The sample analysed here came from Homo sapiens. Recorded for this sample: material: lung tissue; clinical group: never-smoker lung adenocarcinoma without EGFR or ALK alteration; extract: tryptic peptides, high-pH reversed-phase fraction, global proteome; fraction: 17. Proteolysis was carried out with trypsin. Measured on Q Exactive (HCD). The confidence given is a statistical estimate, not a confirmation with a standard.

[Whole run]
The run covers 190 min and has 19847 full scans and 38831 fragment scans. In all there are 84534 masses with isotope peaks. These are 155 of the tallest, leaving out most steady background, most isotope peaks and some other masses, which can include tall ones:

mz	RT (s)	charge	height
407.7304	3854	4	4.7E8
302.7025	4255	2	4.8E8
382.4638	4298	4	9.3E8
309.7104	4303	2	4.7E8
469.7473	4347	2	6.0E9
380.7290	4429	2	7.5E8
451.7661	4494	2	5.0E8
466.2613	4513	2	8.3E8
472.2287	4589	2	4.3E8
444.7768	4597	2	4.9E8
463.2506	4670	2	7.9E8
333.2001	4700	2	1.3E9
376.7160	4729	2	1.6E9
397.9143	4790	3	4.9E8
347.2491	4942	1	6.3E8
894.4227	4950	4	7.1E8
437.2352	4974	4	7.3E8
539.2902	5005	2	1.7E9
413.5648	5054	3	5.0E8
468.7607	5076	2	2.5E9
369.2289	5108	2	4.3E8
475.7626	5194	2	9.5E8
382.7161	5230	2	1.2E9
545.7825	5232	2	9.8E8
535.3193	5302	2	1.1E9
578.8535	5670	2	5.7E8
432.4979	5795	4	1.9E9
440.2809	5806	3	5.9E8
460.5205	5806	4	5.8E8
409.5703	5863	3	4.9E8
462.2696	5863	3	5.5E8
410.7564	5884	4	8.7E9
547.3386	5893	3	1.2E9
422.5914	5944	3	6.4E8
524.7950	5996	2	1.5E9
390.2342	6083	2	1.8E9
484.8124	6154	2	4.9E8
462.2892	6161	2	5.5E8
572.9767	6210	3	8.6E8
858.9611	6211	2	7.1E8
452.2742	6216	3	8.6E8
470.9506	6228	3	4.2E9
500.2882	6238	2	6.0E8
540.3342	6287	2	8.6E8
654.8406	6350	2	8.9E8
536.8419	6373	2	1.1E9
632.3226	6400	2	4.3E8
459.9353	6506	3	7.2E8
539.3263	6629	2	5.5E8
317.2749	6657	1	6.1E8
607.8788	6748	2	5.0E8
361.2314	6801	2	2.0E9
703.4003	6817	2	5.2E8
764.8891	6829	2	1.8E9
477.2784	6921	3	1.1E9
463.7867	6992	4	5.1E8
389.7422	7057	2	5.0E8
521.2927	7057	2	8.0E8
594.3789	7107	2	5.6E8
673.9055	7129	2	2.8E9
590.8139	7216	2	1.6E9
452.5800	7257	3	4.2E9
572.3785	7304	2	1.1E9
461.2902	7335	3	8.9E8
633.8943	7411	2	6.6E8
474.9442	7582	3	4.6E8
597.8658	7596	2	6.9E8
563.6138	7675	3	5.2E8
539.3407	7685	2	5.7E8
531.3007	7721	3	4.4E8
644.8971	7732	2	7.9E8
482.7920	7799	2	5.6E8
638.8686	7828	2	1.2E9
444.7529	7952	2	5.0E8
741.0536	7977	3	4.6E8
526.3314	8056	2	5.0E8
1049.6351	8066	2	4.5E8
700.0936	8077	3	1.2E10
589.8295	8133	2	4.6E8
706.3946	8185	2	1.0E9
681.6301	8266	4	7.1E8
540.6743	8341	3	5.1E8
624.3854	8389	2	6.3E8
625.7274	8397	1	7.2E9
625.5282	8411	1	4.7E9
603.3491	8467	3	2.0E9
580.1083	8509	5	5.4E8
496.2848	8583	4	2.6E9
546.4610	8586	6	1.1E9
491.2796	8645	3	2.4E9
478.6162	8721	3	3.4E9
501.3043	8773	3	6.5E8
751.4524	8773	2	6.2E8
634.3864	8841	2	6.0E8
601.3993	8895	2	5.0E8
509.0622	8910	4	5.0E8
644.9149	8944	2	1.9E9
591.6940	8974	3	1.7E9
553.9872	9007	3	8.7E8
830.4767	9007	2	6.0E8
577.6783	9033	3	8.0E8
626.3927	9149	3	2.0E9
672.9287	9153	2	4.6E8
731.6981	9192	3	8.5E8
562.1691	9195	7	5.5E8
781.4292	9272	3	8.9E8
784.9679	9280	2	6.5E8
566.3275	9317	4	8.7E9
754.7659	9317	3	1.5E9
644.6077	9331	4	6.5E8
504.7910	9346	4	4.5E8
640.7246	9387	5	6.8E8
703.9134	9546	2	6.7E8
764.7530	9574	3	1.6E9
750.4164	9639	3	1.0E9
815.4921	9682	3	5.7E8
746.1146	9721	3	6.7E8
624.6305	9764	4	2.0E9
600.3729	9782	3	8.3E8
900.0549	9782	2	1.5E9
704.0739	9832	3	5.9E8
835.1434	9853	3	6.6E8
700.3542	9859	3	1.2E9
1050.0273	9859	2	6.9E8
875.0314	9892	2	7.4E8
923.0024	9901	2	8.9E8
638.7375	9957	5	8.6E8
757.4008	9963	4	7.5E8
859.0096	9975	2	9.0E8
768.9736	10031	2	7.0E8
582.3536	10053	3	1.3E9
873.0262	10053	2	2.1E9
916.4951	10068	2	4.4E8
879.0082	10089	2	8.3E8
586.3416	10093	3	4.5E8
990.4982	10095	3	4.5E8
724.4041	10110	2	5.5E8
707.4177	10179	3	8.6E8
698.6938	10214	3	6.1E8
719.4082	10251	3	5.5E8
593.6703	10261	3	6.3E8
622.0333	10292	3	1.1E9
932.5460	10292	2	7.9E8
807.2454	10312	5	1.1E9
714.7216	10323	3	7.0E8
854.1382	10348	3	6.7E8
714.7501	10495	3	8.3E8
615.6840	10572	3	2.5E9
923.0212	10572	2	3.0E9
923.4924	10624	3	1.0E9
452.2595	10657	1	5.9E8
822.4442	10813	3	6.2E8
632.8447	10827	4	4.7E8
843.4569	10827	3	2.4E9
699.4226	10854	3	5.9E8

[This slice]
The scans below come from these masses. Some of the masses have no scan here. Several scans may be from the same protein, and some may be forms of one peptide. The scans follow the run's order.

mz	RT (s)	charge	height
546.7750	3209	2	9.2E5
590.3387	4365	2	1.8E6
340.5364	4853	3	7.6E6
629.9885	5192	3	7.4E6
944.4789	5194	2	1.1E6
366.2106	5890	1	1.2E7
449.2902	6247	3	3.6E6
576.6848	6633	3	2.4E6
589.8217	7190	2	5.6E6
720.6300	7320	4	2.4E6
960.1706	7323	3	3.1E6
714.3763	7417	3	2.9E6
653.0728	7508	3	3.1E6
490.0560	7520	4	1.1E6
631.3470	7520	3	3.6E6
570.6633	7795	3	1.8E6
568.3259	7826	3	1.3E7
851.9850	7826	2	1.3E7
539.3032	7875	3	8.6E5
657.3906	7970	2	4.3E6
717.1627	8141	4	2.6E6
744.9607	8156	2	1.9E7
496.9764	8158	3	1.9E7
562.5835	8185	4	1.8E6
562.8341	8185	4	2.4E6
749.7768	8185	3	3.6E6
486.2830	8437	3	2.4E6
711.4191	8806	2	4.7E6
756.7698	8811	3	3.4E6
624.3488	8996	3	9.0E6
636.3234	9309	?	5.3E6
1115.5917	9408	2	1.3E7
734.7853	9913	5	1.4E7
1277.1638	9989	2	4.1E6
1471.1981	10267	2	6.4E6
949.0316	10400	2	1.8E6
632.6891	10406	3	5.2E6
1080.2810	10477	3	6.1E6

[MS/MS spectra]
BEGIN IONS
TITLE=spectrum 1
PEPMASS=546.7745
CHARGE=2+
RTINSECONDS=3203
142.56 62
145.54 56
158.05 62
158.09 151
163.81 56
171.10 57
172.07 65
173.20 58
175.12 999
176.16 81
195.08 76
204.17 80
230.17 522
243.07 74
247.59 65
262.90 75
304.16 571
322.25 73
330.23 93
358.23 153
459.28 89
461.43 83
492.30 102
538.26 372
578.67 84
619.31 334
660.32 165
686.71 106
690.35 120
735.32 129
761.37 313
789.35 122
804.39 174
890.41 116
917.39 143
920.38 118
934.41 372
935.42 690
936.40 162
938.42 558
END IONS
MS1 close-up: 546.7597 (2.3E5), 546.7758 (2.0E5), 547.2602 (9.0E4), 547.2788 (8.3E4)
Annotation: y1 (175.12) | y6 (735.32) | b1 (358.23) | b2 (459.28) | b3 (619.31) | b4 (690.35) | b5 (804.39) | y1-17 (158.09) | a1 (330.23) | precursor-17^2 (538.26) | cleaved tag (230.17)
Assignment: [TMT6plex]-QTC[Carbamidomethyl]ANNR [0.98]
Source protein: Nidogen-1 (NID1, P14543)

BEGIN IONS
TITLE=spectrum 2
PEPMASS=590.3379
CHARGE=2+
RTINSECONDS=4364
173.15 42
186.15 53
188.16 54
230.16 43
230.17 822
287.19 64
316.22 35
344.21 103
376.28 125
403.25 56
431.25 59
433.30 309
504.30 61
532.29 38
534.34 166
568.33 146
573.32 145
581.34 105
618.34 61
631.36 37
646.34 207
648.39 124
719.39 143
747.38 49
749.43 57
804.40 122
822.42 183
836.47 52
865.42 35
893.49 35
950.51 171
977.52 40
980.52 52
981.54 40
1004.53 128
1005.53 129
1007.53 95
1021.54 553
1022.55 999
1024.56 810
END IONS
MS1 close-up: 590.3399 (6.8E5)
Annotation: y1 (376.28) | y2 (433.30) | y3 (534.34) | y4 (648.39) | y5 (749.43) | y6 (836.47) | y7 (893.49) | b1 (287.19) | b2 (344.21) | b3 (431.25) | b4 (532.29) | b5 (646.34) | b6 (747.38) | b7 (804.40) | y4-17 (631.36) | a2 (316.22) | a3 (403.25) | a4 (504.30) | a5 (618.34) | a6 (719.39) | precursor-18^2 (581.34) | cleaved tag (230.17)
Assignment: [TMT6plex]-GGSTNTGK[TMT6plex] [0.99]
Source protein: Collagen alpha-1(XII) chain (COL12A1, Q99715)

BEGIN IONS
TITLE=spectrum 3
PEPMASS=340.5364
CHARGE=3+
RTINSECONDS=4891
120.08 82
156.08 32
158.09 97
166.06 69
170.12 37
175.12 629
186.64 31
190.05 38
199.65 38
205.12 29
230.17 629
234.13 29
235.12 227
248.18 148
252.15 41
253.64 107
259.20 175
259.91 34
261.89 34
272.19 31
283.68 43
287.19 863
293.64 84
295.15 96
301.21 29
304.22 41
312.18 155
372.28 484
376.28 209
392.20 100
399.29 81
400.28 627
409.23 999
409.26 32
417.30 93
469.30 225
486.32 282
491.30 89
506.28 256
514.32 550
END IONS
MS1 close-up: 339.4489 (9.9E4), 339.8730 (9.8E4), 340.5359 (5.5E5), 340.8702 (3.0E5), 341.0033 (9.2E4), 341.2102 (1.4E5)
Annotation: y1 (175.12) | y2 (312.18) | y3 (409.23) | y3^2 (205.12) | y4 (506.28) | y4^2 (253.64) | b1 (287.19) | b2 (400.28) | b3 (514.32) | y1-17 (158.09) | y2-17 (295.15) | y3-17 (392.20) | a1 (259.20) | a2 (372.28) | a3 (486.32) | internal-PH (235.12) | cleaved tag (230.17)
Assignment: [TMT6plex]-GLNPPHR [0.99]
Source protein: Arf-GAP domain and FG repeat-containing protein 2 (AGFG2, O95081) (or a close relative)

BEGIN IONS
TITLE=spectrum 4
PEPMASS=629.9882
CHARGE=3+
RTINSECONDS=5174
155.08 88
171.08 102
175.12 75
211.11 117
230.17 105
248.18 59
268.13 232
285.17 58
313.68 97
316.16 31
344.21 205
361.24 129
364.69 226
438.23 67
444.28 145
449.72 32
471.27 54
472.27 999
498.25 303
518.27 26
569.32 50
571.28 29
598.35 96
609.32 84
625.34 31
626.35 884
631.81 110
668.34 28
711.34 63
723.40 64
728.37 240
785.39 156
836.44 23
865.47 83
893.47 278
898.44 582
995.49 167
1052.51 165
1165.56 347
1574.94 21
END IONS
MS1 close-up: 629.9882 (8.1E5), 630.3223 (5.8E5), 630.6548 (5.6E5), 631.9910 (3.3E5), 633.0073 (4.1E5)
Annotation: y1 (175.12) | y6 (518.27) | y7^2 (316.16) | y8 (728.37) | y8^2 (364.69) | y9 (785.39) | y10 (898.44) | y10^2 (449.72) | y11 (995.49) | y11^2 (498.25) | y12 (1052.51) | y13 (1165.56) | y14^2 (631.81) | b1 (344.21) | b2 (472.27) | b3 (569.32) | b4 (626.35) | b5 (723.40) | b6 (836.44) | b7 (893.47) | y3-18 (285.17) | y8-17 (711.34) | b4-17 (609.32) | a2 (444.28) | a4 (598.35) | a7 (865.47) | internal-PG (155.08) | internal-P[Oxidation]G (171.08) | internal-PP[Oxidation] (211.11) | internal-GPP[Oxidation] (268.13) | cleaved tag (230.17)
Assignment: [TMT6plex]-NQPGPP[Oxidation]GPP[Oxidation]GPP[Oxidation]GSAGAR [0.90]
Source protein: Collagen alpha-1(XII) chain (COL12A1, Q99715)

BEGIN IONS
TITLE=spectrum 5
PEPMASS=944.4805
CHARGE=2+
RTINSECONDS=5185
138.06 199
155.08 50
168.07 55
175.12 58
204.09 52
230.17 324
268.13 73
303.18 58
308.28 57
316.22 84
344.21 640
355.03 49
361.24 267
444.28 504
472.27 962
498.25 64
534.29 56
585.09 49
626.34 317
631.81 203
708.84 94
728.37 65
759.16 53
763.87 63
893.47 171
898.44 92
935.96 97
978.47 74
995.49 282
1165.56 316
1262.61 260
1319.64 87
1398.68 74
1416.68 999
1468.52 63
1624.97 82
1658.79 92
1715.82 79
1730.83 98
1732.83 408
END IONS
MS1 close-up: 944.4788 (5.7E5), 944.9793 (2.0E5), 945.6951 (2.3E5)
The same neutral mass as scan 4, at another charge and at about the same time. Shared peaks include scan 4's b7, y1, y8, y10, y11, y11^2, y13 and y14^2.
Annotation: y1 (175.12) | y3 (303.18) | y8 (728.37) | y10 (898.44) | y11 (995.49) | y11^2 (498.25) | y13 (1165.56) | y14 (1262.61) | y14^2 (631.81) | y15 (1319.64) | y16 (1416.68) | y16^2 (708.84) | b1 (344.21) | b2 (472.27) | b4 (626.34) | b7 (893.47) | y16-18 (1398.68) | y17-18^2 (763.87) | a1 (316.22) | a2 (444.28) | precursor-17^2 (935.96) | internal-PG (155.08) | internal-GPP[Oxidation] (268.13) | cleaved tag (230.17)
Assignment: [TMT6plex]-NQPGPP[Oxidation]GPP[Oxidation]GPP[Oxidation]GSAGAR [0.70]
Source protein: Collagen alpha-1(XII) chain (COL12A1, Q99715), if the peptide is right

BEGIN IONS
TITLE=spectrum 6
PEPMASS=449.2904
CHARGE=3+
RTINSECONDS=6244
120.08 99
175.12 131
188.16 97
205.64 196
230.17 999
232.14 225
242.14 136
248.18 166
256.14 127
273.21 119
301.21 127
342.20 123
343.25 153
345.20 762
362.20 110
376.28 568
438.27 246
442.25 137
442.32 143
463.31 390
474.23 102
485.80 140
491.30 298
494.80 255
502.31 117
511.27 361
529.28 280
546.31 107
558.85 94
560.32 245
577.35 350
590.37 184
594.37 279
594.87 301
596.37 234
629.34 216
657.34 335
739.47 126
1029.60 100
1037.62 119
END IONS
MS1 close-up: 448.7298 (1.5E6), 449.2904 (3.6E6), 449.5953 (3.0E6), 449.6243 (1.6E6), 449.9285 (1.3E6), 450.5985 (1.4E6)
Annotation: y1 (376.28) | y2 (491.30) | y3 (590.37) | y7^2 (502.31) | b1 (343.25) | b2 (442.32) | b7^2 (485.80) | b5-17 (739.47) | cleaved tag (230.17)
Assignment: [TMT6plex]-IVGTRVDK[TMT6plex] [0.85]
Source protein: DNA-directed RNA polymerase II subunit RPB7 (POLR2G, P62487)

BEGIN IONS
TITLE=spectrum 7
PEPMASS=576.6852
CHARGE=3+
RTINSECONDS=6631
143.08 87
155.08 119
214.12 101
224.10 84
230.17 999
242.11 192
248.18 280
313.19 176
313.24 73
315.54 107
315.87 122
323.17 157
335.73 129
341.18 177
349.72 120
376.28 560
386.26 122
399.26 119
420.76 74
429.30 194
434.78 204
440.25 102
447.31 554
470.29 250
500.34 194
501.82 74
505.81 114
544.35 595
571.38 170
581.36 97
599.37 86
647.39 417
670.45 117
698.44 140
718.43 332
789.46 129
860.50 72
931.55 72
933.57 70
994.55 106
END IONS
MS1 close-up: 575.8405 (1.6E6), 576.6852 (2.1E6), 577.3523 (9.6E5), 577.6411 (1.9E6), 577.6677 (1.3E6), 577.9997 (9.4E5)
Annotation: y1 (376.28) | y2 (447.31) | y4 (647.39) | y5 (718.43) | y6 (789.46) | y7 (860.50) | b4 (599.37) | b5 (698.44) | b5^2 (349.72) | b6^2 (399.26) | b7^2 (434.78) | b8^2 (470.29) | b9^2 (505.81) | y2-18 (429.30) | b4-18 (581.36) | a4 (571.38) | a5 (670.45) | internal-AA (143.08) | internal-PG (155.08) | internal-AAA (214.12) | internal-PGS-18 (224.10) | internal-PGS (242.11) | internal-VAAA (313.19) | internal-PGSV (341.18) | internal-PGSVV (440.25) | cleaved tag (230.17)
Assignment: [TMT6plex]-KPGSVVAAAAAEAK[TMT6plex] [0.60] or K[TMT6plex]PGSVVAAAAAEAK[TMT6plex] [0.35]
Source protein: Methyl-CpG-binding protein 2 (MECP2, P51608)

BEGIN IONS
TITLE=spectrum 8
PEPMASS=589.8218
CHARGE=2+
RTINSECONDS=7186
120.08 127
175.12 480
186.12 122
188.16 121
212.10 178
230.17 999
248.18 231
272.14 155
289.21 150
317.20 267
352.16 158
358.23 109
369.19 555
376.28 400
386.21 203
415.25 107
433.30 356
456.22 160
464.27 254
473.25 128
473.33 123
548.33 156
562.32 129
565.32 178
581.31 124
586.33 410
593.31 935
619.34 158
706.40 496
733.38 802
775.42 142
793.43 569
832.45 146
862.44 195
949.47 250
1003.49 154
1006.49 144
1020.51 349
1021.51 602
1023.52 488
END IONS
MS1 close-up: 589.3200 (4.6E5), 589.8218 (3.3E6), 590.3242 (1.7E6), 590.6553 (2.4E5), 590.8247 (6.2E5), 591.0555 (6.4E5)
Annotation: y1 (175.12) | y3 (386.21) | y4 (473.25) | y5 (586.33) | y7 (862.44) | b1 (317.20) | b2 (464.27) | b3 (593.31) | b4 (706.40) | b5 (793.43) | y2-17 (272.14) | y3-17 (369.19) | y4-17 (456.22) | b5-18 (775.42) | a1 (289.21) | a3 (565.32) | precursor-17^2 (581.31) | internal-PN (212.10) | F immonium (120.08) | cleaved tag (230.17)
Assignment: [TMT6plex]-SFEISPNR [0.99]
Source protein: Collagen alpha-1(XII) chain (COL12A1, Q99715)

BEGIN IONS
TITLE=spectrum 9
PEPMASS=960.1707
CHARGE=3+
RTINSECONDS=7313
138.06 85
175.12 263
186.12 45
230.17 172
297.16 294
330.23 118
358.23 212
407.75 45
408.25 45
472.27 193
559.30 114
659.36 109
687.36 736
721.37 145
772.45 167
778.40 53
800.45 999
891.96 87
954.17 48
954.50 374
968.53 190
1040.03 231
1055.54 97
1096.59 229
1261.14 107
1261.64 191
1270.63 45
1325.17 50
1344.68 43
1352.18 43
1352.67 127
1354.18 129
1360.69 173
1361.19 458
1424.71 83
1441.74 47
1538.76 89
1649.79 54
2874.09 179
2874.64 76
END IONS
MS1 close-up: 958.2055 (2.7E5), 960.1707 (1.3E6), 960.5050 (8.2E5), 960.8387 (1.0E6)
Annotation: y1 (175.12) | y6^2 (407.75) | y12 (1441.74) | y12^2 (721.37) | y13^2 (778.40) | y15^2 (891.96) | y18^2 (1040.03) | y22^2 (1261.14) | b1 (358.23) | b2 (472.27) | b3 (559.30) | b4 (687.36) | b5 (800.45) | b7 (968.53) | b8 (1096.59) | y8-17 (1055.54) | y10-17 (1270.63) | y12-17 (1424.71) | y13-17 (1538.76) | a1 (330.23) | a4 (659.36) | a5 (772.45) | precursor-18^3 (954.17) | precursor-17^3 (954.50) | internal-PAQ (297.16) | cleaved tag (230.17) | y6^2+i (408.25) | y22^2+i (1261.64)
Assignment: [TMT6plex]-QNSQLPAQVQNGPSQEELEIQRR [0.99]
Source protein: Protein enabled homolog (ENAH, Q8N8S7)

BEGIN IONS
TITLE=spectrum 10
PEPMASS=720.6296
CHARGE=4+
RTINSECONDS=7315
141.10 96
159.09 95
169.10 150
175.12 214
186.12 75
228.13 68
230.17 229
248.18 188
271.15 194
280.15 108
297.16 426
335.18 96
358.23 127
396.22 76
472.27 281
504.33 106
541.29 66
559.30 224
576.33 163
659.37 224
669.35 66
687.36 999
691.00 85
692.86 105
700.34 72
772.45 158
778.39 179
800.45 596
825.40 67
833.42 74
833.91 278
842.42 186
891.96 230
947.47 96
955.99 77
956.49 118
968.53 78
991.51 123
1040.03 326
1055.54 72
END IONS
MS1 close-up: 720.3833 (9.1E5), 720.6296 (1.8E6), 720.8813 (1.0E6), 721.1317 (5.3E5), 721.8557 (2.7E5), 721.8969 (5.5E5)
Annotation: y1 (175.12) | y11^2 (692.86) | y13^2 (778.39) | y14^2 (842.42) | y15^2 (891.96) | y16^2 (955.99) | y17^2 (991.51) | y18^2 (1040.03) | b1 (358.23) | b2 (472.27) | b3 (559.30) | b4 (687.36) | b5 (800.45) | b7 (968.53) | y8-17 (1055.54) | y14-18^2 (833.42) | y14-17^2 (833.91) | y16-17^2 (947.47) | b3-18 (541.29) | b4-18 (669.35) | a4 (659.37) | a5 (772.45) | internal-PA-28 (141.10) | internal-PA (169.10) | internal-QV (228.13) | internal-PAQ (297.16) | internal-PAQV (396.22) | cleaved tag (230.17) | y16^2+i (956.49)
Assignment: [TMT6plex]-QNSQLPAQVQNGPSQEELEIQRR selected as M+1 [0.99]
Source protein: Protein enabled homolog (ENAH, Q8N8S7)

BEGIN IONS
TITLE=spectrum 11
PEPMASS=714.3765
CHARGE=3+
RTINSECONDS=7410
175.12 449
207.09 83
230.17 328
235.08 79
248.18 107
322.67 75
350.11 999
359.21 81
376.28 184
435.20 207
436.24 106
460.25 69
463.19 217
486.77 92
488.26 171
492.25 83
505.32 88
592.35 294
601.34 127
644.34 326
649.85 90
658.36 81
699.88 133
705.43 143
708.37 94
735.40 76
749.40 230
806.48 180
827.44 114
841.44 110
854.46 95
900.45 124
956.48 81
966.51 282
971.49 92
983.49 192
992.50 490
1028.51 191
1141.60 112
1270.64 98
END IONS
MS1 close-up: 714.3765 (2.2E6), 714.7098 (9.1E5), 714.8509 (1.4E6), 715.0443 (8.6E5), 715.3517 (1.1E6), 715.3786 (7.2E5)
Annotation: y1 (175.12) | y4 (460.25) | y6 (644.34) | y6^2 (322.67) | y9 (900.45) | y10 (971.49) | y11 (1028.51) | y12 (1141.60) | y13 (1270.64) | y16^2 (827.44) | b1 (359.21) | b2 (488.26) | b3 (601.34) | b5^2 (436.24) | b10^2 (649.85) | b12^2 (749.40) | b14^2 (841.44) | b5-17 (854.46) | b6-17 (983.49) | b6-17^2 (492.25) | precursor-18^3 (708.37) | cleaved tag (230.17)
Assignment: [TMT6plex]-EELNRELGAGQAPSLGDR [0.99]
Source protein: Cytochrome P450 2S1 (CYP2S1, Q96SQ9)

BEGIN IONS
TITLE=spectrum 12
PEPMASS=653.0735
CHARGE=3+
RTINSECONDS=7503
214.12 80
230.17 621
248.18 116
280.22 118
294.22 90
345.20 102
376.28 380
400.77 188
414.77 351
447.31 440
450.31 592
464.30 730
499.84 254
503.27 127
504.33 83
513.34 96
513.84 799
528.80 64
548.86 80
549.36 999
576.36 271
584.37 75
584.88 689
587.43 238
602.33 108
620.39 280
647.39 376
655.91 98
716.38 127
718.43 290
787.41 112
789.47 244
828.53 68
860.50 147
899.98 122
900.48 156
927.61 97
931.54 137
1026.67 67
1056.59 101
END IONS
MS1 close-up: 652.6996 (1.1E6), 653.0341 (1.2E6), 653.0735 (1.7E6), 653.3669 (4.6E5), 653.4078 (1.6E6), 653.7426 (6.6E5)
Annotation: y1 (376.28) | y2 (447.31) | y3 (576.36) | y4 (647.39) | y5 (718.43) | y6 (789.47) | y7 (860.50) | y8 (931.54) | b1 (587.43) | b1^2 (294.22) | b4 (828.53) | b4^2 (414.77) | b5 (927.61) | b5^2 (464.30) | b6 (1026.67) | b6^2 (513.84) | b7^2 (549.36) | b8^2 (584.88) | b9^2 (620.39) | b10^2 (655.91) | internal-AAA (214.12) | cleaved tag (230.17)
Assignment: [TMT6plex]-K[TMT6plex]PGSVVAAAAAEAK[TMT6plex] [0.99]
Source protein: Methyl-CpG-binding protein 2 (MECP2, P51608)

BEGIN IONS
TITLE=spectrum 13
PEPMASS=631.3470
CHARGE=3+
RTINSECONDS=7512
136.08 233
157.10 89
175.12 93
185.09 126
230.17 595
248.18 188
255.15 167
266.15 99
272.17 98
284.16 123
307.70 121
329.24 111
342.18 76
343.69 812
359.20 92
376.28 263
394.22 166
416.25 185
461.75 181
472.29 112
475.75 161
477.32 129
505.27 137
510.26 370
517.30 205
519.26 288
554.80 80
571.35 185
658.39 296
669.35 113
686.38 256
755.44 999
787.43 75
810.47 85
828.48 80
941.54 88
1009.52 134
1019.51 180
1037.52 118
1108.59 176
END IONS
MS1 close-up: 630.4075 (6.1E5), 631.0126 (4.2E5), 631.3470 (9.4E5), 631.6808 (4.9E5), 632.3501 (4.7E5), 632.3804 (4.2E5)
Annotation: y1 (175.12) | y2 (272.17) | y3 (359.20) | y4 (472.29) | y6 (658.39) | y7 (755.44) | y9 (941.54) | b4 (571.35) | b5 (686.38) | b5^2 (343.69) | b6 (787.43) | b6^2 (394.22) | b7^2 (475.75) | b8 (1037.52) | b8^2 (519.26) | y2-17 (255.15) | y3-17 (342.18) | b5-17 (669.35) | b8-18 (1019.51) | b8-18^2 (510.26) | a8 (1009.52) | internal-PS-28 (157.10) | internal-PS (185.09) | internal-SVP-18 (266.15) | internal-SVP (284.16) | Y immonium (136.08) | cleaved tag (230.17)
Assignment: [TMT6plex]-RGGADTYSVPSVLSPR selected as M+1 [0.99]
Source protein: Nidogen-1 (NID1, P14543)

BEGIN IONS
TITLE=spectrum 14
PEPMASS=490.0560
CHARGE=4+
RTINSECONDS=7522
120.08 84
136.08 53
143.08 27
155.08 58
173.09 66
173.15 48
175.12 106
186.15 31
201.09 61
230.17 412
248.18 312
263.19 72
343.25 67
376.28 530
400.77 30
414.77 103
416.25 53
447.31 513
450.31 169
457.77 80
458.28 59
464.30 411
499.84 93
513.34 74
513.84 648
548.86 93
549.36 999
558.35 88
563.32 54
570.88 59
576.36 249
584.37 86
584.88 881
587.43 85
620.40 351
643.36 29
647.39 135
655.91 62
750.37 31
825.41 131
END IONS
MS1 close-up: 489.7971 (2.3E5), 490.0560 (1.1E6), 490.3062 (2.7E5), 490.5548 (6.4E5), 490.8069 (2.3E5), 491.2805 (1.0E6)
The same neutral mass as scan 12, in a different charge state and at about the same time. The peaks in common include that scan's b7^2, b8^2, b9^2, b10^2, y1, y2, y3 and y4.
Annotation: y1 (376.28) | y2 (447.31) | y3 (576.36) | y4 (647.39) | b1 (587.43) | b4^2 (414.77) | b5^2 (464.30) | b6^2 (513.84) | b7^2 (549.36) | b8^2 (584.88) | b9^2 (620.40) | b10^2 (655.91) | y3-18 (558.35) | internal-AA (143.08) | internal-PG (155.08) | internal-AE-28 (173.09) | internal-AE (201.09) | cleaved tag (230.17)
Assignment: [TMT6plex]-K[TMT6plex]PGSVVAAAAAEAK[TMT6plex] [0.99]
Source protein: Methyl-CpG-binding protein 2 (MECP2, P51608)

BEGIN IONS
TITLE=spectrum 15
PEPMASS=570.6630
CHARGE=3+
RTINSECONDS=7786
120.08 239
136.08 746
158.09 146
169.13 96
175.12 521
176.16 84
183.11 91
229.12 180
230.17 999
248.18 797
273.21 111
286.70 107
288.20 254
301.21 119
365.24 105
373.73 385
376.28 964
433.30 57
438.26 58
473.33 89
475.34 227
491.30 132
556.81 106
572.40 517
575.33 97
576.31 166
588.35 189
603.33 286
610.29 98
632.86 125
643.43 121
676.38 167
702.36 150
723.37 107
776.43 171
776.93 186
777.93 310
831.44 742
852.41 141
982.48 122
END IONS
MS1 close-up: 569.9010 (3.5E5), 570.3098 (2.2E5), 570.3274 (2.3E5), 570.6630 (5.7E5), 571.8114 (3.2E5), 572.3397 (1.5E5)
Annotation: y1 (175.12) | y2 (288.20) | b1 (301.21) | b4^2 (438.26) | b6^2 (576.31) | b7^2 (632.86) | b8^2 (676.38) | y1-17 (158.09) | y8-17^2 (588.35) | a1 (273.21) | F immonium (120.08) | cleaved tag (230.17)
Assignment: [TMT6plex]-AC[Carbamidomethyl]GK[TMT6plex]FEISAIR [0.99]
Source protein: Phosphopentomutase (PGM2, Q96G03)

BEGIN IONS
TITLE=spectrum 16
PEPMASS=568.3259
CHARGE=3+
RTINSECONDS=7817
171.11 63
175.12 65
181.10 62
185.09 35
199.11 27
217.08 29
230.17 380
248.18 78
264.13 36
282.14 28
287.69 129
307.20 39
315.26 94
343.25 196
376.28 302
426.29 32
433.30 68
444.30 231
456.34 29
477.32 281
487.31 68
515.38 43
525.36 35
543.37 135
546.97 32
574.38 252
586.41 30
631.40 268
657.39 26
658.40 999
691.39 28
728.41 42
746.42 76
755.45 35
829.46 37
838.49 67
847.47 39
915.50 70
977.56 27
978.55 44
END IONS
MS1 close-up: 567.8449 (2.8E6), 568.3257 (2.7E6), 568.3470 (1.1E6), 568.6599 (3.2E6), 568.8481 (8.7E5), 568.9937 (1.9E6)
Annotation: y1 (376.28) | y2 (477.32) | y3 (574.38) | y3^2 (287.69) | y4 (631.40) | y5 (746.42) | y6 (847.47) | b1 (343.25) | b2 (444.30) | b3 (543.37) | b4 (658.40) | b5 (755.45) | y4-18^2 (307.20) | y5-18 (728.41) | y6-18 (829.46) | b2-18 (426.29) | b3-18 (525.36) | b6-18 (838.49) | a1 (315.26) | a3 (515.38) | internal-PT-28 (171.11) | internal-PT-18 (181.10) | internal-PT (199.11) | internal-TD (217.08) | cleaved tag (230.17)
Assignment: [TMT6plex]-ITVDPTTDGPTK[TMT6plex] [0.99]
Source protein: Collagen alpha-1(XII) chain (COL12A1, Q99715)

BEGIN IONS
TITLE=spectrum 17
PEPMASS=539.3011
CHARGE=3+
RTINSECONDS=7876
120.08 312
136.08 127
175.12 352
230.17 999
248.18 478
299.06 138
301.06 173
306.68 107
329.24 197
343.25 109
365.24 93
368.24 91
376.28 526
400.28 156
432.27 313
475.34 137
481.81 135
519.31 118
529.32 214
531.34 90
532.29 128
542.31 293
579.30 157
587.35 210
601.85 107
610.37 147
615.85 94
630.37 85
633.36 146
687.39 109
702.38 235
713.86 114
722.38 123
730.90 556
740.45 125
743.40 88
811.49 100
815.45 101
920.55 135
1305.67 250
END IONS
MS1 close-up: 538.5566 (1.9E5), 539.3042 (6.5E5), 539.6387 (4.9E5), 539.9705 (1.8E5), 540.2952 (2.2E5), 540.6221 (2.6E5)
Annotation: y1 (175.12) | y5 (587.35) | y6 (702.38) | b1 (329.24) | b2 (400.28) | b3 (529.32) | b4 (630.37) | b5 (687.39) | b6 (815.45) | cleaved tag (230.17)
Assignment: [TMT6plex]-VAETGQVDGELIR [0.99]
Source protein: Microtubule cross-linking factor 1 (MTCL1, Q9Y4B5)

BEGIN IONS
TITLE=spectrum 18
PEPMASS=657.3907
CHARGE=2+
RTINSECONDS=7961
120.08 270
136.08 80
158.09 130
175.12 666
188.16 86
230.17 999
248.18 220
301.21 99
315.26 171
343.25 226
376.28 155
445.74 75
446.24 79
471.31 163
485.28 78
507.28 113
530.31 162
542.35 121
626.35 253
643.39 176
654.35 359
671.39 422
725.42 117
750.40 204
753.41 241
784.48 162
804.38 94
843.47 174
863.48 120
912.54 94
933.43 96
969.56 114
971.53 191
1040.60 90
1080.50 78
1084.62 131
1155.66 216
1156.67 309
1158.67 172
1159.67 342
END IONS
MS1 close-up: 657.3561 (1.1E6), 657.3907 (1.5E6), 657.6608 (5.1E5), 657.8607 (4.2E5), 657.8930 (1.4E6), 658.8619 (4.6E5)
Annotation: y1 (175.12) | y6 (643.39) | y8 (843.47) | y9 (971.53) | b1 (343.25) | b2 (471.31) | b3 (542.35) | b4 (671.39) | b5 (784.48) | b6 (912.54) | b7 (969.56) | b8 (1040.60) | y1-17 (158.09) | a1 (315.26) | cleaved tag (230.17)
Assignment: [TMT6plex]-LQAELQGAVR [0.99]
Source protein: E3 ubiquitin-protein ligase BRE1B (RNF40, O75150)
Probable co-eluting peptide: [TMT6plex]-GYGFVHFETQEAAER (3+, m/z 657.33): y4 (446.24) | b3 (507.28) | b4 (654.35) | b5 (753.41) | y7 (804.38) | y8 (933.43) | y9 (1080.50)

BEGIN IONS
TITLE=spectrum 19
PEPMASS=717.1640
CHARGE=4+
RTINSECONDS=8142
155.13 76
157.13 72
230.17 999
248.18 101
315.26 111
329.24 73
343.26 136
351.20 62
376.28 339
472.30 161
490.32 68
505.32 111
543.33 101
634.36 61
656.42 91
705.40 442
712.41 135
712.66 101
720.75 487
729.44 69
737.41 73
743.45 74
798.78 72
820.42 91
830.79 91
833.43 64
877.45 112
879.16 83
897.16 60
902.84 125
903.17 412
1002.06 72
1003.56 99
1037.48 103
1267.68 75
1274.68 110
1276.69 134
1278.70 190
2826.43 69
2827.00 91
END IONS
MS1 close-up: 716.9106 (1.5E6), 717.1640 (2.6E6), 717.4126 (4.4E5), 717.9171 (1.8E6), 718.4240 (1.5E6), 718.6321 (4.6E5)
Annotation: y1 (376.28) | y2 (505.32) | y3 (634.36) | y4 (705.40) | y5 (820.42) | y10^2 (833.43) | b1 (343.26) | b2 (472.30) | b3 (543.33) | b4 (656.42) | b5 (743.45) | b9^2 (729.44) | b13^3 (720.75) | a1 (315.26) | precursor-18^4 (712.41) | precursor-17^4 (712.66) | cleaved tag (230.17)
Assignment: [TMT6plex]-LEALSVK[TMT6plex]EETK[TMT6plex]EDAEEK[TMT6plex] selected as M+1 [0.99]
Source protein: Ran-specific GTPase-activating protein (RANBP1, P43487)

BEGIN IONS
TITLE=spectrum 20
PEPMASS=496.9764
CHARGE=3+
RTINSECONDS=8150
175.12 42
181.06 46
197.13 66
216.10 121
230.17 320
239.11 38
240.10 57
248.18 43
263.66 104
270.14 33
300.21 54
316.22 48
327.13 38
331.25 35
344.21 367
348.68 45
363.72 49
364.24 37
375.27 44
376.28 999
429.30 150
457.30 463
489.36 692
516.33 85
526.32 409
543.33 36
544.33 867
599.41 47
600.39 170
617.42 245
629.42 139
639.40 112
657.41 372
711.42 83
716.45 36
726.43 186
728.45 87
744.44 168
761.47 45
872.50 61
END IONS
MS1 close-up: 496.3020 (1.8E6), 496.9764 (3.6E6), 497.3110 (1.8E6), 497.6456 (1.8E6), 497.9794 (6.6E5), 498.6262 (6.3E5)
Annotation: y1 (376.28) | y2 (489.36) | y3 (617.42) | b1 (344.21) | b2 (457.30) | b3 (544.33) | b4 (657.41) | b5 (744.44) | b6 (872.50) | y3-18 (599.41) | y3-17 (600.39) | y4-17 (728.45) | b3-18 (526.32) | b4-18 (639.40) | b5-18 (726.43) | a1 (316.22) | a2 (429.30) | a3 (516.33) | a4 (629.42) | a5 (716.45) | internal-SQ (216.10) | cleaved tag (230.17)
Assignment: [TMT6plex]-NLSLSQQLK[TMT6plex] [0.99]
Source protein: Phosphopentomutase (PGM2, Q96G03)

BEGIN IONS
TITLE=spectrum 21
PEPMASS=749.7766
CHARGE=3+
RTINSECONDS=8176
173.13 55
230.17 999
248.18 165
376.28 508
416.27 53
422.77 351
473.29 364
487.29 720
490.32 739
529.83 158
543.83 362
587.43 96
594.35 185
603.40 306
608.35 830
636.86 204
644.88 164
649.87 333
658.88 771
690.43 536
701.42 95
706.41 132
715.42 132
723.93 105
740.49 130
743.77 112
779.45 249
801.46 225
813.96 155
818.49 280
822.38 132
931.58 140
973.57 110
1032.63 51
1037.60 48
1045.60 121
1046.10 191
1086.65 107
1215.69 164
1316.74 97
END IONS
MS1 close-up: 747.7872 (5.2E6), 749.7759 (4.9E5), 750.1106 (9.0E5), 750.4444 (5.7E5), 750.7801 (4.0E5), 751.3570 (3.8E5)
Annotation: y1 (376.28) | y2 (490.32) | y3 (603.40) | y4 (690.43) | y5 (818.49) | y6 (931.58) | y7 (1032.63) | b1 (587.43) | b3^2 (422.77) | b4 (973.57) | b4^2 (487.29) | b5 (1086.65) | b5^2 (543.83) | b6 (1215.69) | b6^2 (608.35) | b7 (1316.74) | b7^2 (658.88) | b8^2 (715.42) | b9^2 (779.45) | y2-17 (473.29) | y5-17 (801.46) | b7-18^2 (649.87) | b8-18^2 (706.41) | b10-18^2 (813.96) | precursor-18^3 (743.77) | cleaved tag (230.17)
Assignment: [TMT6plex]-K[TMT6plex]QEELETLQSINK[TMT6plex] [0.99]
Source protein: Calcium-binding and coiled-coil domain-containing protein 2 (CALCOCO2, Q13137)

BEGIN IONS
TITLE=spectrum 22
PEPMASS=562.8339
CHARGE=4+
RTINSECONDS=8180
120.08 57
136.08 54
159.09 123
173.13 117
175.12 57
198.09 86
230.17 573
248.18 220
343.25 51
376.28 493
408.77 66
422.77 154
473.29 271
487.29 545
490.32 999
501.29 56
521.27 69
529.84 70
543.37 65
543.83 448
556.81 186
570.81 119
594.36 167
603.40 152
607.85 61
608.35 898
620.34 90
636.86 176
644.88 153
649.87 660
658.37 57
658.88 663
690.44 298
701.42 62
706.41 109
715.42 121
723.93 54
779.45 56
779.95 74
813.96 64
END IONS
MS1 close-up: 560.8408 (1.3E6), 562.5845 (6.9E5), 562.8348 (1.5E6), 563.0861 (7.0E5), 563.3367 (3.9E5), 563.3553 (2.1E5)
Annotation: y1 (376.28) | y2 (490.32) | y3 (603.40) | y4 (690.44) | b3^2 (422.77) | b4^2 (487.29) | b5^2 (543.83) | b6^2 (608.35) | b7^2 (658.88) | b8^2 (715.42) | b9^2 (779.45) | y2-17 (473.29) | b7-18^2 (649.87) | b8-18^2 (706.41) | b10-18^2 (813.96) | cleaved tag (230.17) | b9^2+i (779.95)
Assignment: [TMT6plex]-K[TMT6plex]QEELETLQSINK[TMT6plex] selected as M+1 [0.99]
Source protein: Calcium-binding and coiled-coil domain-containing protein 2 (CALCOCO2, Q13137)

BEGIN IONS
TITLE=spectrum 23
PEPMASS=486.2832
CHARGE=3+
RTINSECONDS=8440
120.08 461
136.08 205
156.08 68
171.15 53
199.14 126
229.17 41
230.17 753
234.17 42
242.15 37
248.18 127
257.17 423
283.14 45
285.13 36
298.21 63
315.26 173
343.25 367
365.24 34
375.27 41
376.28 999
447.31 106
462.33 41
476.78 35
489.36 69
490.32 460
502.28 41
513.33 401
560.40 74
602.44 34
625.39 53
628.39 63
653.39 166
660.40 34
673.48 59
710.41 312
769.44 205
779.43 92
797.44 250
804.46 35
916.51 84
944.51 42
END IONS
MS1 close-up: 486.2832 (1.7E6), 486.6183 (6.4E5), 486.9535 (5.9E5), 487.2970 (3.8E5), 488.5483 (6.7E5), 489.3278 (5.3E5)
Annotation: y1 (376.28) | y2 (513.33) | y2^2 (257.17) | y3 (660.40) | y5 (804.46) | b1 (343.25) | b2 (490.32) | b3 (653.39) | b4 (710.41) | b5 (797.44) | b6 (944.51) | b5-18 (779.43) | a1 (315.26) | a2 (462.33) | a3 (625.39) | a5 (769.44) | a6 (916.51) | internal-FH (285.13) | F immonium (120.08) | Y immonium (136.08) | cleaved tag (230.17)
Assignment: [TMT6plex]-IFYGSFHK[TMT6plex] [0.50] or [TMT6plex]-LFYGSFHK[TMT6plex] [0.50]
Source protein: Collagen alpha-1(XII) chain (COL12A1, Q99715) (or a close relative)

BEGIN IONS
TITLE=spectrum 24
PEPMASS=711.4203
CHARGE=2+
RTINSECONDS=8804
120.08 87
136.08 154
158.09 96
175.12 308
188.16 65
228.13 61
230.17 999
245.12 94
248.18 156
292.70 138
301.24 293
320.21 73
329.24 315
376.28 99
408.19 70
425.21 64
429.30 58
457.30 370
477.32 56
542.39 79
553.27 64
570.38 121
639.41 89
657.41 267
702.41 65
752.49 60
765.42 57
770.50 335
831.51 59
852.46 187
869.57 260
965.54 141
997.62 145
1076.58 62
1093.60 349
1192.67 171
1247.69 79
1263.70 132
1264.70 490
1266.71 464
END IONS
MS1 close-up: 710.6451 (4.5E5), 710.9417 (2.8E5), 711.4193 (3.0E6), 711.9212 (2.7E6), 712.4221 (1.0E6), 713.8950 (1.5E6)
Annotation: y1 (175.12) | y3 (425.21) | y4 (553.27) | y6 (765.42) | y7 (852.46) | y8 (965.54) | y9 (1093.60) | b1 (329.24) | b2 (457.30) | b3 (570.38) | b4 (657.41) | b5 (770.50) | b6 (869.57) | b7 (997.62) | y1-17 (158.09) | y2-17 (245.12) | y3-17 (408.19) | y9-17 (1076.58) | b4-18 (639.41) | b5-18 (752.49) | a1 (301.24) | a2 (429.30) | a3 (542.39) | precursor-18^2 (702.41) | internal-VQ (228.13) | Y immonium (136.08) | cleaved tag (230.17)
Assignment: [TMT6plex]-VQISLVQYSR [0.99]
Source protein: Collagen alpha-1(XII) chain (COL12A1, Q99715)

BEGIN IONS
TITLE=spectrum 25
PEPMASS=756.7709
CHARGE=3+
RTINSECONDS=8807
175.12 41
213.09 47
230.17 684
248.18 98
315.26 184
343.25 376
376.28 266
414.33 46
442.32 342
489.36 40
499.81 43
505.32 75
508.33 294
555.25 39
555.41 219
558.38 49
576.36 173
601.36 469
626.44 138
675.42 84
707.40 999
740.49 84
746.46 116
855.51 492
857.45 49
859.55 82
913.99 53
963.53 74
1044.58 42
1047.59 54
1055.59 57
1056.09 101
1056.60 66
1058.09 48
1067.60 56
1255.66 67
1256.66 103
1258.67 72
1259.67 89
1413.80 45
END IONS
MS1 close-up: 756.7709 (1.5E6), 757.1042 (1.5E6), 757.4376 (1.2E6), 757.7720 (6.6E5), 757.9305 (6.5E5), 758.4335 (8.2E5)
Annotation: y1 (376.28) | y2 (505.32) | y3 (576.36) | y4 (675.42) | y5 (746.46) | y6 (859.55) | y7^2 (508.33) | y9^2 (601.36) | y11 (1413.80) | y11^2 (707.40) | y14^2 (857.45) | y15^2 (913.99) | y16^2 (963.53) | b1 (343.25) | b2 (442.32) | b3 (555.41) | b4 (626.44) | b5 (740.49) | b6 (855.51) | b8 (1067.60) | y7-17^2 (499.81) | a1 (315.26) | a2 (414.33) | internal-DP (213.09) | internal-PDADR (555.25) | cleaved tag (230.17)
Assignment: [TMT6plex]-IVLANDPDADRLAVAEK[TMT6plex] [0.99]
Source protein: Phosphopentomutase (PGM2, Q96G03)

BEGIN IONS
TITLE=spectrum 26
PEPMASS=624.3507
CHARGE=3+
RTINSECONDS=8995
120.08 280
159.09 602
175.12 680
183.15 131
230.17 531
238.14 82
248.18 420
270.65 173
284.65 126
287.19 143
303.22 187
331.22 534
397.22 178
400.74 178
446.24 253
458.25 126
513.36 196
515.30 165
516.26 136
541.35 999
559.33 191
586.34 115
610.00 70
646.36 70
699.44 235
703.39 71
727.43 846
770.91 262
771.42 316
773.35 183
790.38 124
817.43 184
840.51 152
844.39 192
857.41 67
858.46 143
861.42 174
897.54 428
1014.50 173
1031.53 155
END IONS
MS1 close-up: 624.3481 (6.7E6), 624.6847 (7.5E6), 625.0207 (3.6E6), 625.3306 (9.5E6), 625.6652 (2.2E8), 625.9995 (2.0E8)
Annotation: y1 (175.12) | y4^2 (238.14) | y7 (790.38) | y8 (861.42) | y10 (1031.53) | y10^2 (516.26) | y14^2 (770.91) | b1 (331.22) | b3 (541.35) | b4 (727.43) | b6 (897.54) | y4-17 (458.25) | y7-17 (773.35) | y8-17 (844.39) | y10-17 (1014.50) | a1 (303.22) | a3 (513.36) | a4 (699.44) | internal-PLW (397.22) | W immonium (159.09) | cleaved tag (230.17) | y14^2+i (771.42)
Assignment: [TMT6plex]-TPLWIGLAGEEGSRR [0.99]
Source protein: C-type mannose receptor 2 (MRC2, Q9UBG0)

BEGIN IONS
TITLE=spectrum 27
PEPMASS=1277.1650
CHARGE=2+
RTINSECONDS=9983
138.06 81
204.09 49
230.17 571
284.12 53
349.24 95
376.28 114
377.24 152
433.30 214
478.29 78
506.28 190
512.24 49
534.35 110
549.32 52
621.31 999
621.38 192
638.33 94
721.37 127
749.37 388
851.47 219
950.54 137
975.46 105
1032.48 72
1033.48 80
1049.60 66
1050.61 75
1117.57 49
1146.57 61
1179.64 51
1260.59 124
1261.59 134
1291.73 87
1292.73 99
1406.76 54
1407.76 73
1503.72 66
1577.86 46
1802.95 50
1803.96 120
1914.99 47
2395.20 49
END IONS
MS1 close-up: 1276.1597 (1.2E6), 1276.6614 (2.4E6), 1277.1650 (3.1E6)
Annotation: y1 (376.28) | y2 (433.30) | y3 (534.35) | y4 (621.38) | y6 (851.47) | y7 (950.54) | y8 (1049.60) | y10 (1291.73) | y11 (1406.76) | y15 (1802.95) | b1 (377.24) | b2 (506.28) | b3 (621.31) | b4 (749.37) | b6 (975.46) | b7 (1032.48) | b9 (1260.59) | a1 (349.24) | a2 (478.29) | a4 (721.37) | internal-PEG (284.12) | internal-PEGID (512.24) | cleaved tag (230.17) | b7+i (1033.48) | y8+i (1050.61) | b9+i (1261.59) | y10+i (1292.73) | y11+i (1407.76) | y15+i (1803.96)
Assignment: [TMT6plex]-FEDQPEGIDLEVVTESTGK[TMT6plex] selected as M+2 [0.99]
Source protein: Transcription elongation factor SPT5 (SUPT5H, O00267)

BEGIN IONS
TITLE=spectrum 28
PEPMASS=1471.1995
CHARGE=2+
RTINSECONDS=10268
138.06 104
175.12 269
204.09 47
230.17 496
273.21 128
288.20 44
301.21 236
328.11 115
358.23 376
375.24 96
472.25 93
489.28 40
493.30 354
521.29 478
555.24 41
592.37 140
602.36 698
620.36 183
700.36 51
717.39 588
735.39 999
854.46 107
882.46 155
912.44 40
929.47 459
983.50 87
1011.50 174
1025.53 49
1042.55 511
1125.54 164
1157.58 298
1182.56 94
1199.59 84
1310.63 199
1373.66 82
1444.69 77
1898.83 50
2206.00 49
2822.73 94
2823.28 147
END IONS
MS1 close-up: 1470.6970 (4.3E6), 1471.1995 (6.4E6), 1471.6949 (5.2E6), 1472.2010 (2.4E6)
Annotation: y1 (175.12) | y2 (288.20) | y3 (375.24) | y4 (489.28) | y5 (602.36) | y6 (717.39) | y8 (929.47) | y9 (1042.55) | y10 (1157.58) | y12 (1373.66) | y13 (1444.69) | y19 (2206.00) | b1 (301.21) | b2 (358.23) | b3 (521.29) | b4 (620.36) | b5 (735.39) | b6 (882.46) | b7 (1011.50) | b8 (1125.54) | b9 (1182.56) | b10 (1310.63) | b15 (1898.83) | y4-17 (472.25) | y6-17 (700.36) | y8-17 (912.44) | y9-17 (1025.53) | a1 (273.21) | a3 (493.30) | a4 (592.37) | a6 (854.46) | a7 (983.50) | internal-PDD (328.11) | internal-PDDLN (555.24) | cleaved tag (230.17)
Assignment: [TMT6plex]-AGYVDFENGQWATDDIPDDLNSIR selected as M+1 [0.99]
Source protein: Double-stranded RNA-specific adenosine deaminase (ADAR, P55265)

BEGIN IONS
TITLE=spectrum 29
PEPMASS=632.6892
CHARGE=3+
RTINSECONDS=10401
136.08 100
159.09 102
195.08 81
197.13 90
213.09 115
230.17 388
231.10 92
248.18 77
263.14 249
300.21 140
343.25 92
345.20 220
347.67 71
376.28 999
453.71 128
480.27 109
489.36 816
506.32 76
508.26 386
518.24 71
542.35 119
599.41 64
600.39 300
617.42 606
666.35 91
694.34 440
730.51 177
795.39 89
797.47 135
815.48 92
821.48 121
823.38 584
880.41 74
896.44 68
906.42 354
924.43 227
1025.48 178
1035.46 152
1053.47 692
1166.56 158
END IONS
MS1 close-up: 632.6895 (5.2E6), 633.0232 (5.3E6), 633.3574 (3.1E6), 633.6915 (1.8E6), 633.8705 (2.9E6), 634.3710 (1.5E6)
Annotation: y1 (376.28) | y2 (489.36) | y3 (617.42) | y4 (730.51) | b1 (345.20) | b2 (508.26) | b3 (694.34) | b4 (823.38) | b5 (924.43) | b6 (1053.47) | b7 (1166.56) | y3-18 (599.41) | y3-17 (600.39) | b5-18 (906.42) | b6-18 (1035.46) | a2 (480.27) | a3 (666.35) | a4 (795.39) | a5 (896.44) | a6 (1025.48) | internal-ET-18 (213.09) | internal-ET (231.10) | Y immonium (136.08) | W immonium (159.09) | cleaved tag (230.17)
Assignment: [TMT6plex]-DYWETELLQLK[TMT6plex] [0.99]
Source protein: Calcium-binding and coiled-coil domain-containing protein 2 (CALCOCO2, Q13137)

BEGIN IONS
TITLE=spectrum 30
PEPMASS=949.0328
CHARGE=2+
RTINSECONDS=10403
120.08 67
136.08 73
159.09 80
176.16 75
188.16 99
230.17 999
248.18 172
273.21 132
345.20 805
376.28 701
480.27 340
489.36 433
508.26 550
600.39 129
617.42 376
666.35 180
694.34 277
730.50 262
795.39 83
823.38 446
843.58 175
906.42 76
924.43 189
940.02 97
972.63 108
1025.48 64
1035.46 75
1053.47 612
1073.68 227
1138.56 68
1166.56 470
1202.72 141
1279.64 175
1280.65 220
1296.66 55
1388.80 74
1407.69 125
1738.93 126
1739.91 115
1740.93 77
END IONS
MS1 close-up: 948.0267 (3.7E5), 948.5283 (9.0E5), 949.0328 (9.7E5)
Annotation: y1 (376.28) | y2 (489.36) | y3 (617.42) | y4 (730.50) | y5 (843.58) | y6 (972.63) | y7 (1073.68) | y8 (1202.72) | y9 (1388.80) | b1 (345.20) | b2 (508.26) | b3 (694.34) | b4 (823.38) | b5 (924.43) | b6 (1053.47) | b7 (1166.56) | b8 (1279.64) | b9 (1407.69) | y3-17 (600.39) | b5-18 (906.42) | b6-18 (1035.46) | a2 (480.27) | a3 (666.35) | a4 (795.39) | a6 (1025.48) | a7 (1138.56) | precursor-17^2 (940.02) | Y immonium (136.08) | W immonium (159.09) | cleaved tag (230.17) | b8+i (1280.65)
Assignment: [TMT6plex]-DYWETELLQLK[TMT6plex] selected as M+1 [0.99]
Source protein: Calcium-binding and coiled-coil domain-containing protein 2 (CALCOCO2, Q13137)

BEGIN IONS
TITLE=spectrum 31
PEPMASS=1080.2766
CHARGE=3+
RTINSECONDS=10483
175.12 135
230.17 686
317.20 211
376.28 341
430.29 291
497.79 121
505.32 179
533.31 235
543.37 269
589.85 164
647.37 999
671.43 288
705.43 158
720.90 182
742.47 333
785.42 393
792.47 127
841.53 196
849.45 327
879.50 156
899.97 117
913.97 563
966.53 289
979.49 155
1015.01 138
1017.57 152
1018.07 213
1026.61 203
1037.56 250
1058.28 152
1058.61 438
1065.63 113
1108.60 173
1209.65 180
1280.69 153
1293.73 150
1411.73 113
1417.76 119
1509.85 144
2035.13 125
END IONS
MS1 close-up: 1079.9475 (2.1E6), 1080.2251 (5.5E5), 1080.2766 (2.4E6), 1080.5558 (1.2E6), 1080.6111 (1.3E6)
Annotation: y1 (175.12) | b1 (317.20) | b2 (430.29) | b3 (543.37) | b4 (671.43) | b5 (742.47) | b6 (841.53) | b8 (1026.61) | precursor-64^3 (1058.28) | cleaved tag (230.17) | precursor-64^3+i (1058.61)
Assignment: [TMT6plex]-SLLQAVANLPYK[TMT6plex]GGNTLTGM[Oxidation]ALNFIR selected as M+2 [0.35] or [TMT6plex]-SLLQAVANLPYK[TMT6plex]GGN[Deamidated]TLTGM[Oxidation]ALNFIR selected as M+1 [0.25] or [TMT6plex]-SLLQAVANLPYK[TMT6plex]GGNTLTGM[Oxidation]ALN[Deamidated]FIR selected as M+1 [0.25]
Source protein: Collagen alpha-1(XII) chain (COL12A1, Q99715)

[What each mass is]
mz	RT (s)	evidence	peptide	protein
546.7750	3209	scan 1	[TMT6plex]-QTC[Carbamidomethyl]ANNR	NID1
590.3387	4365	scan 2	[TMT6plex]-GGSTNTGK[TMT6plex]	COL12A1
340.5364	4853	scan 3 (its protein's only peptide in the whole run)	[TMT6plex]-GLNPPHR	AGFG2 (or a close relative) (rests on one peptide)
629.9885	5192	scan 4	[TMT6plex]-NQPGPP[Oxidation]GPP[Oxidation]GPP[Oxidation]GSAGAR	COL12A1
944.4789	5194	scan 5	[TMT6plex]-NQPGPP[Oxidation]GPP[Oxidation]GPP[Oxidation]GSAGAR (uncertain)	COL12A1, if the peptide is right
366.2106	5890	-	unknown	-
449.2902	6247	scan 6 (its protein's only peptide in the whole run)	[TMT6plex]-IVGTRVDK[TMT6plex]	POLR2G (rests on one peptide)
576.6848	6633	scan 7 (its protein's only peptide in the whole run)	[TMT6plex]-KPGSVVAAAAAEAK[TMT6plex] (site uncertain)	MECP2 (rests on one peptide)
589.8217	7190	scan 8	[TMT6plex]-SFEISPNR	COL12A1
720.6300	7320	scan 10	[TMT6plex]-QNSQLPAQVQNGPSQEELEIQRR selected as M+1	ENAH
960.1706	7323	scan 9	[TMT6plex]-QNSQLPAQVQNGPSQEELEIQRR	ENAH
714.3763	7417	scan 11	[TMT6plex]-EELNRELGAGQAPSLGDR	CYP2S1
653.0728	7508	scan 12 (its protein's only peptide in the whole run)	[TMT6plex]-K[TMT6plex]PGSVVAAAAAEAK[TMT6plex]	MECP2 (rests on one peptide)
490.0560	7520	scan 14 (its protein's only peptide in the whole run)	[TMT6plex]-K[TMT6plex]PGSVVAAAAAEAK[TMT6plex]	MECP2 (rests on one peptide)
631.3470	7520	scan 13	[TMT6plex]-RGGADTYSVPSVLSPR selected as M+1	NID1
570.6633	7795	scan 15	[TMT6plex]-AC[Carbamidomethyl]GK[TMT6plex]FEISAIR	PGM2
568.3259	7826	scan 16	[TMT6plex]-ITVDPTTDGPTK[TMT6plex]	COL12A1
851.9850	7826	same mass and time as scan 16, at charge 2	[TMT6plex]-ITVDPTTDGPTK[TMT6plex]	COL12A1
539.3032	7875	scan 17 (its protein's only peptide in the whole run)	[TMT6plex]-VAETGQVDGELIR	MTCL1 (rests on one peptide)
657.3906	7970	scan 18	[TMT6plex]-LQAELQGAVR	RNF40
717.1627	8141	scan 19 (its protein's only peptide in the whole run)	[TMT6plex]-LEALSVK[TMT6plex]EETK[TMT6plex]EDAEEK[TMT6plex] selected as M+1	RANBP1 (rests on one peptide)
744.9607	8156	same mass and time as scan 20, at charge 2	[TMT6plex]-NLSLSQQLK[TMT6plex]	PGM2
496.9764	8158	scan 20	[TMT6plex]-NLSLSQQLK[TMT6plex]	PGM2
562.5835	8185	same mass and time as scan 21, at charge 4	[TMT6plex]-K[TMT6plex]QEELETLQSINK[TMT6plex]	CALCOCO2
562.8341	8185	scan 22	[TMT6plex]-K[TMT6plex]QEELETLQSINK[TMT6plex] selected as M+1	CALCOCO2
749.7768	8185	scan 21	[TMT6plex]-K[TMT6plex]QEELETLQSINK[TMT6plex]	CALCOCO2
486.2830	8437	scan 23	[TMT6plex]-IFYGSFHK[TMT6plex] (I or L uncertain)	COL12A1 (or a close relative)
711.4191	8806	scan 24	[TMT6plex]-VQISLVQYSR	COL12A1
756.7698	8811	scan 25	[TMT6plex]-IVLANDPDADRLAVAEK[TMT6plex]	PGM2
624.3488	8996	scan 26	[TMT6plex]-TPLWIGLAGEEGSRR	MRC2
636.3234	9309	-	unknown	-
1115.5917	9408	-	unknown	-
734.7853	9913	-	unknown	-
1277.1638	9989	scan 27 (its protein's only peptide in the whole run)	[TMT6plex]-FEDQPEGIDLEVVTESTGK[TMT6plex] selected as M+2	SUPT5H (rests on one peptide)
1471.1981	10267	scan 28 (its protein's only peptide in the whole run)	[TMT6plex]-AGYVDFENGQWATDDIPDDLNSIR selected as M+1	ADAR (rests on one peptide)
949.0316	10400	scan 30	[TMT6plex]-DYWETELLQLK[TMT6plex] selected as M+1	CALCOCO2
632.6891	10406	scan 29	[TMT6plex]-DYWETELLQLK[TMT6plex]	CALCOCO2
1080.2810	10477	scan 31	[TMT6plex]-SLLQAVANLPYK[TMT6plex]GGNTLTGM[Oxidation]ALNFIR selected as M+2 (uncertain)	COL12A1

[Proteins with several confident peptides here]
- Scans 1 and 13: 2 peptides of Nidogen-1 (NID1, P14543). These scans cover residues 320-335 and 388-394 of its 1247 residues.
- Scans 2, 4, 8, 16, 23, 24 and 31: 7 peptides of Collagen alpha-1(XII) chain (COL12A1, Q99715). These scans cover residues 57-68, 469-486, 514-521, 1261-1286, 2643-2650 and 2939-2956 of its 3063 residues. 1 of the peptides could also come from a close relative. Scan 5 may belong here too.
- Scans 15, 20 and 25: 3 peptides of Phosphopentomutase (PGM2, Q96G03). These scans cover residues 317-333, 458-466 and 509-519 of its 612 residues.
- Scans 21, 22, 29 and 30: 2 peptides of Calcium-binding and coiled-coil domain-containing protein 2 (CALCOCO2, Q13137). These scans cover residues 180-192 and 203-213 of its 446 residues.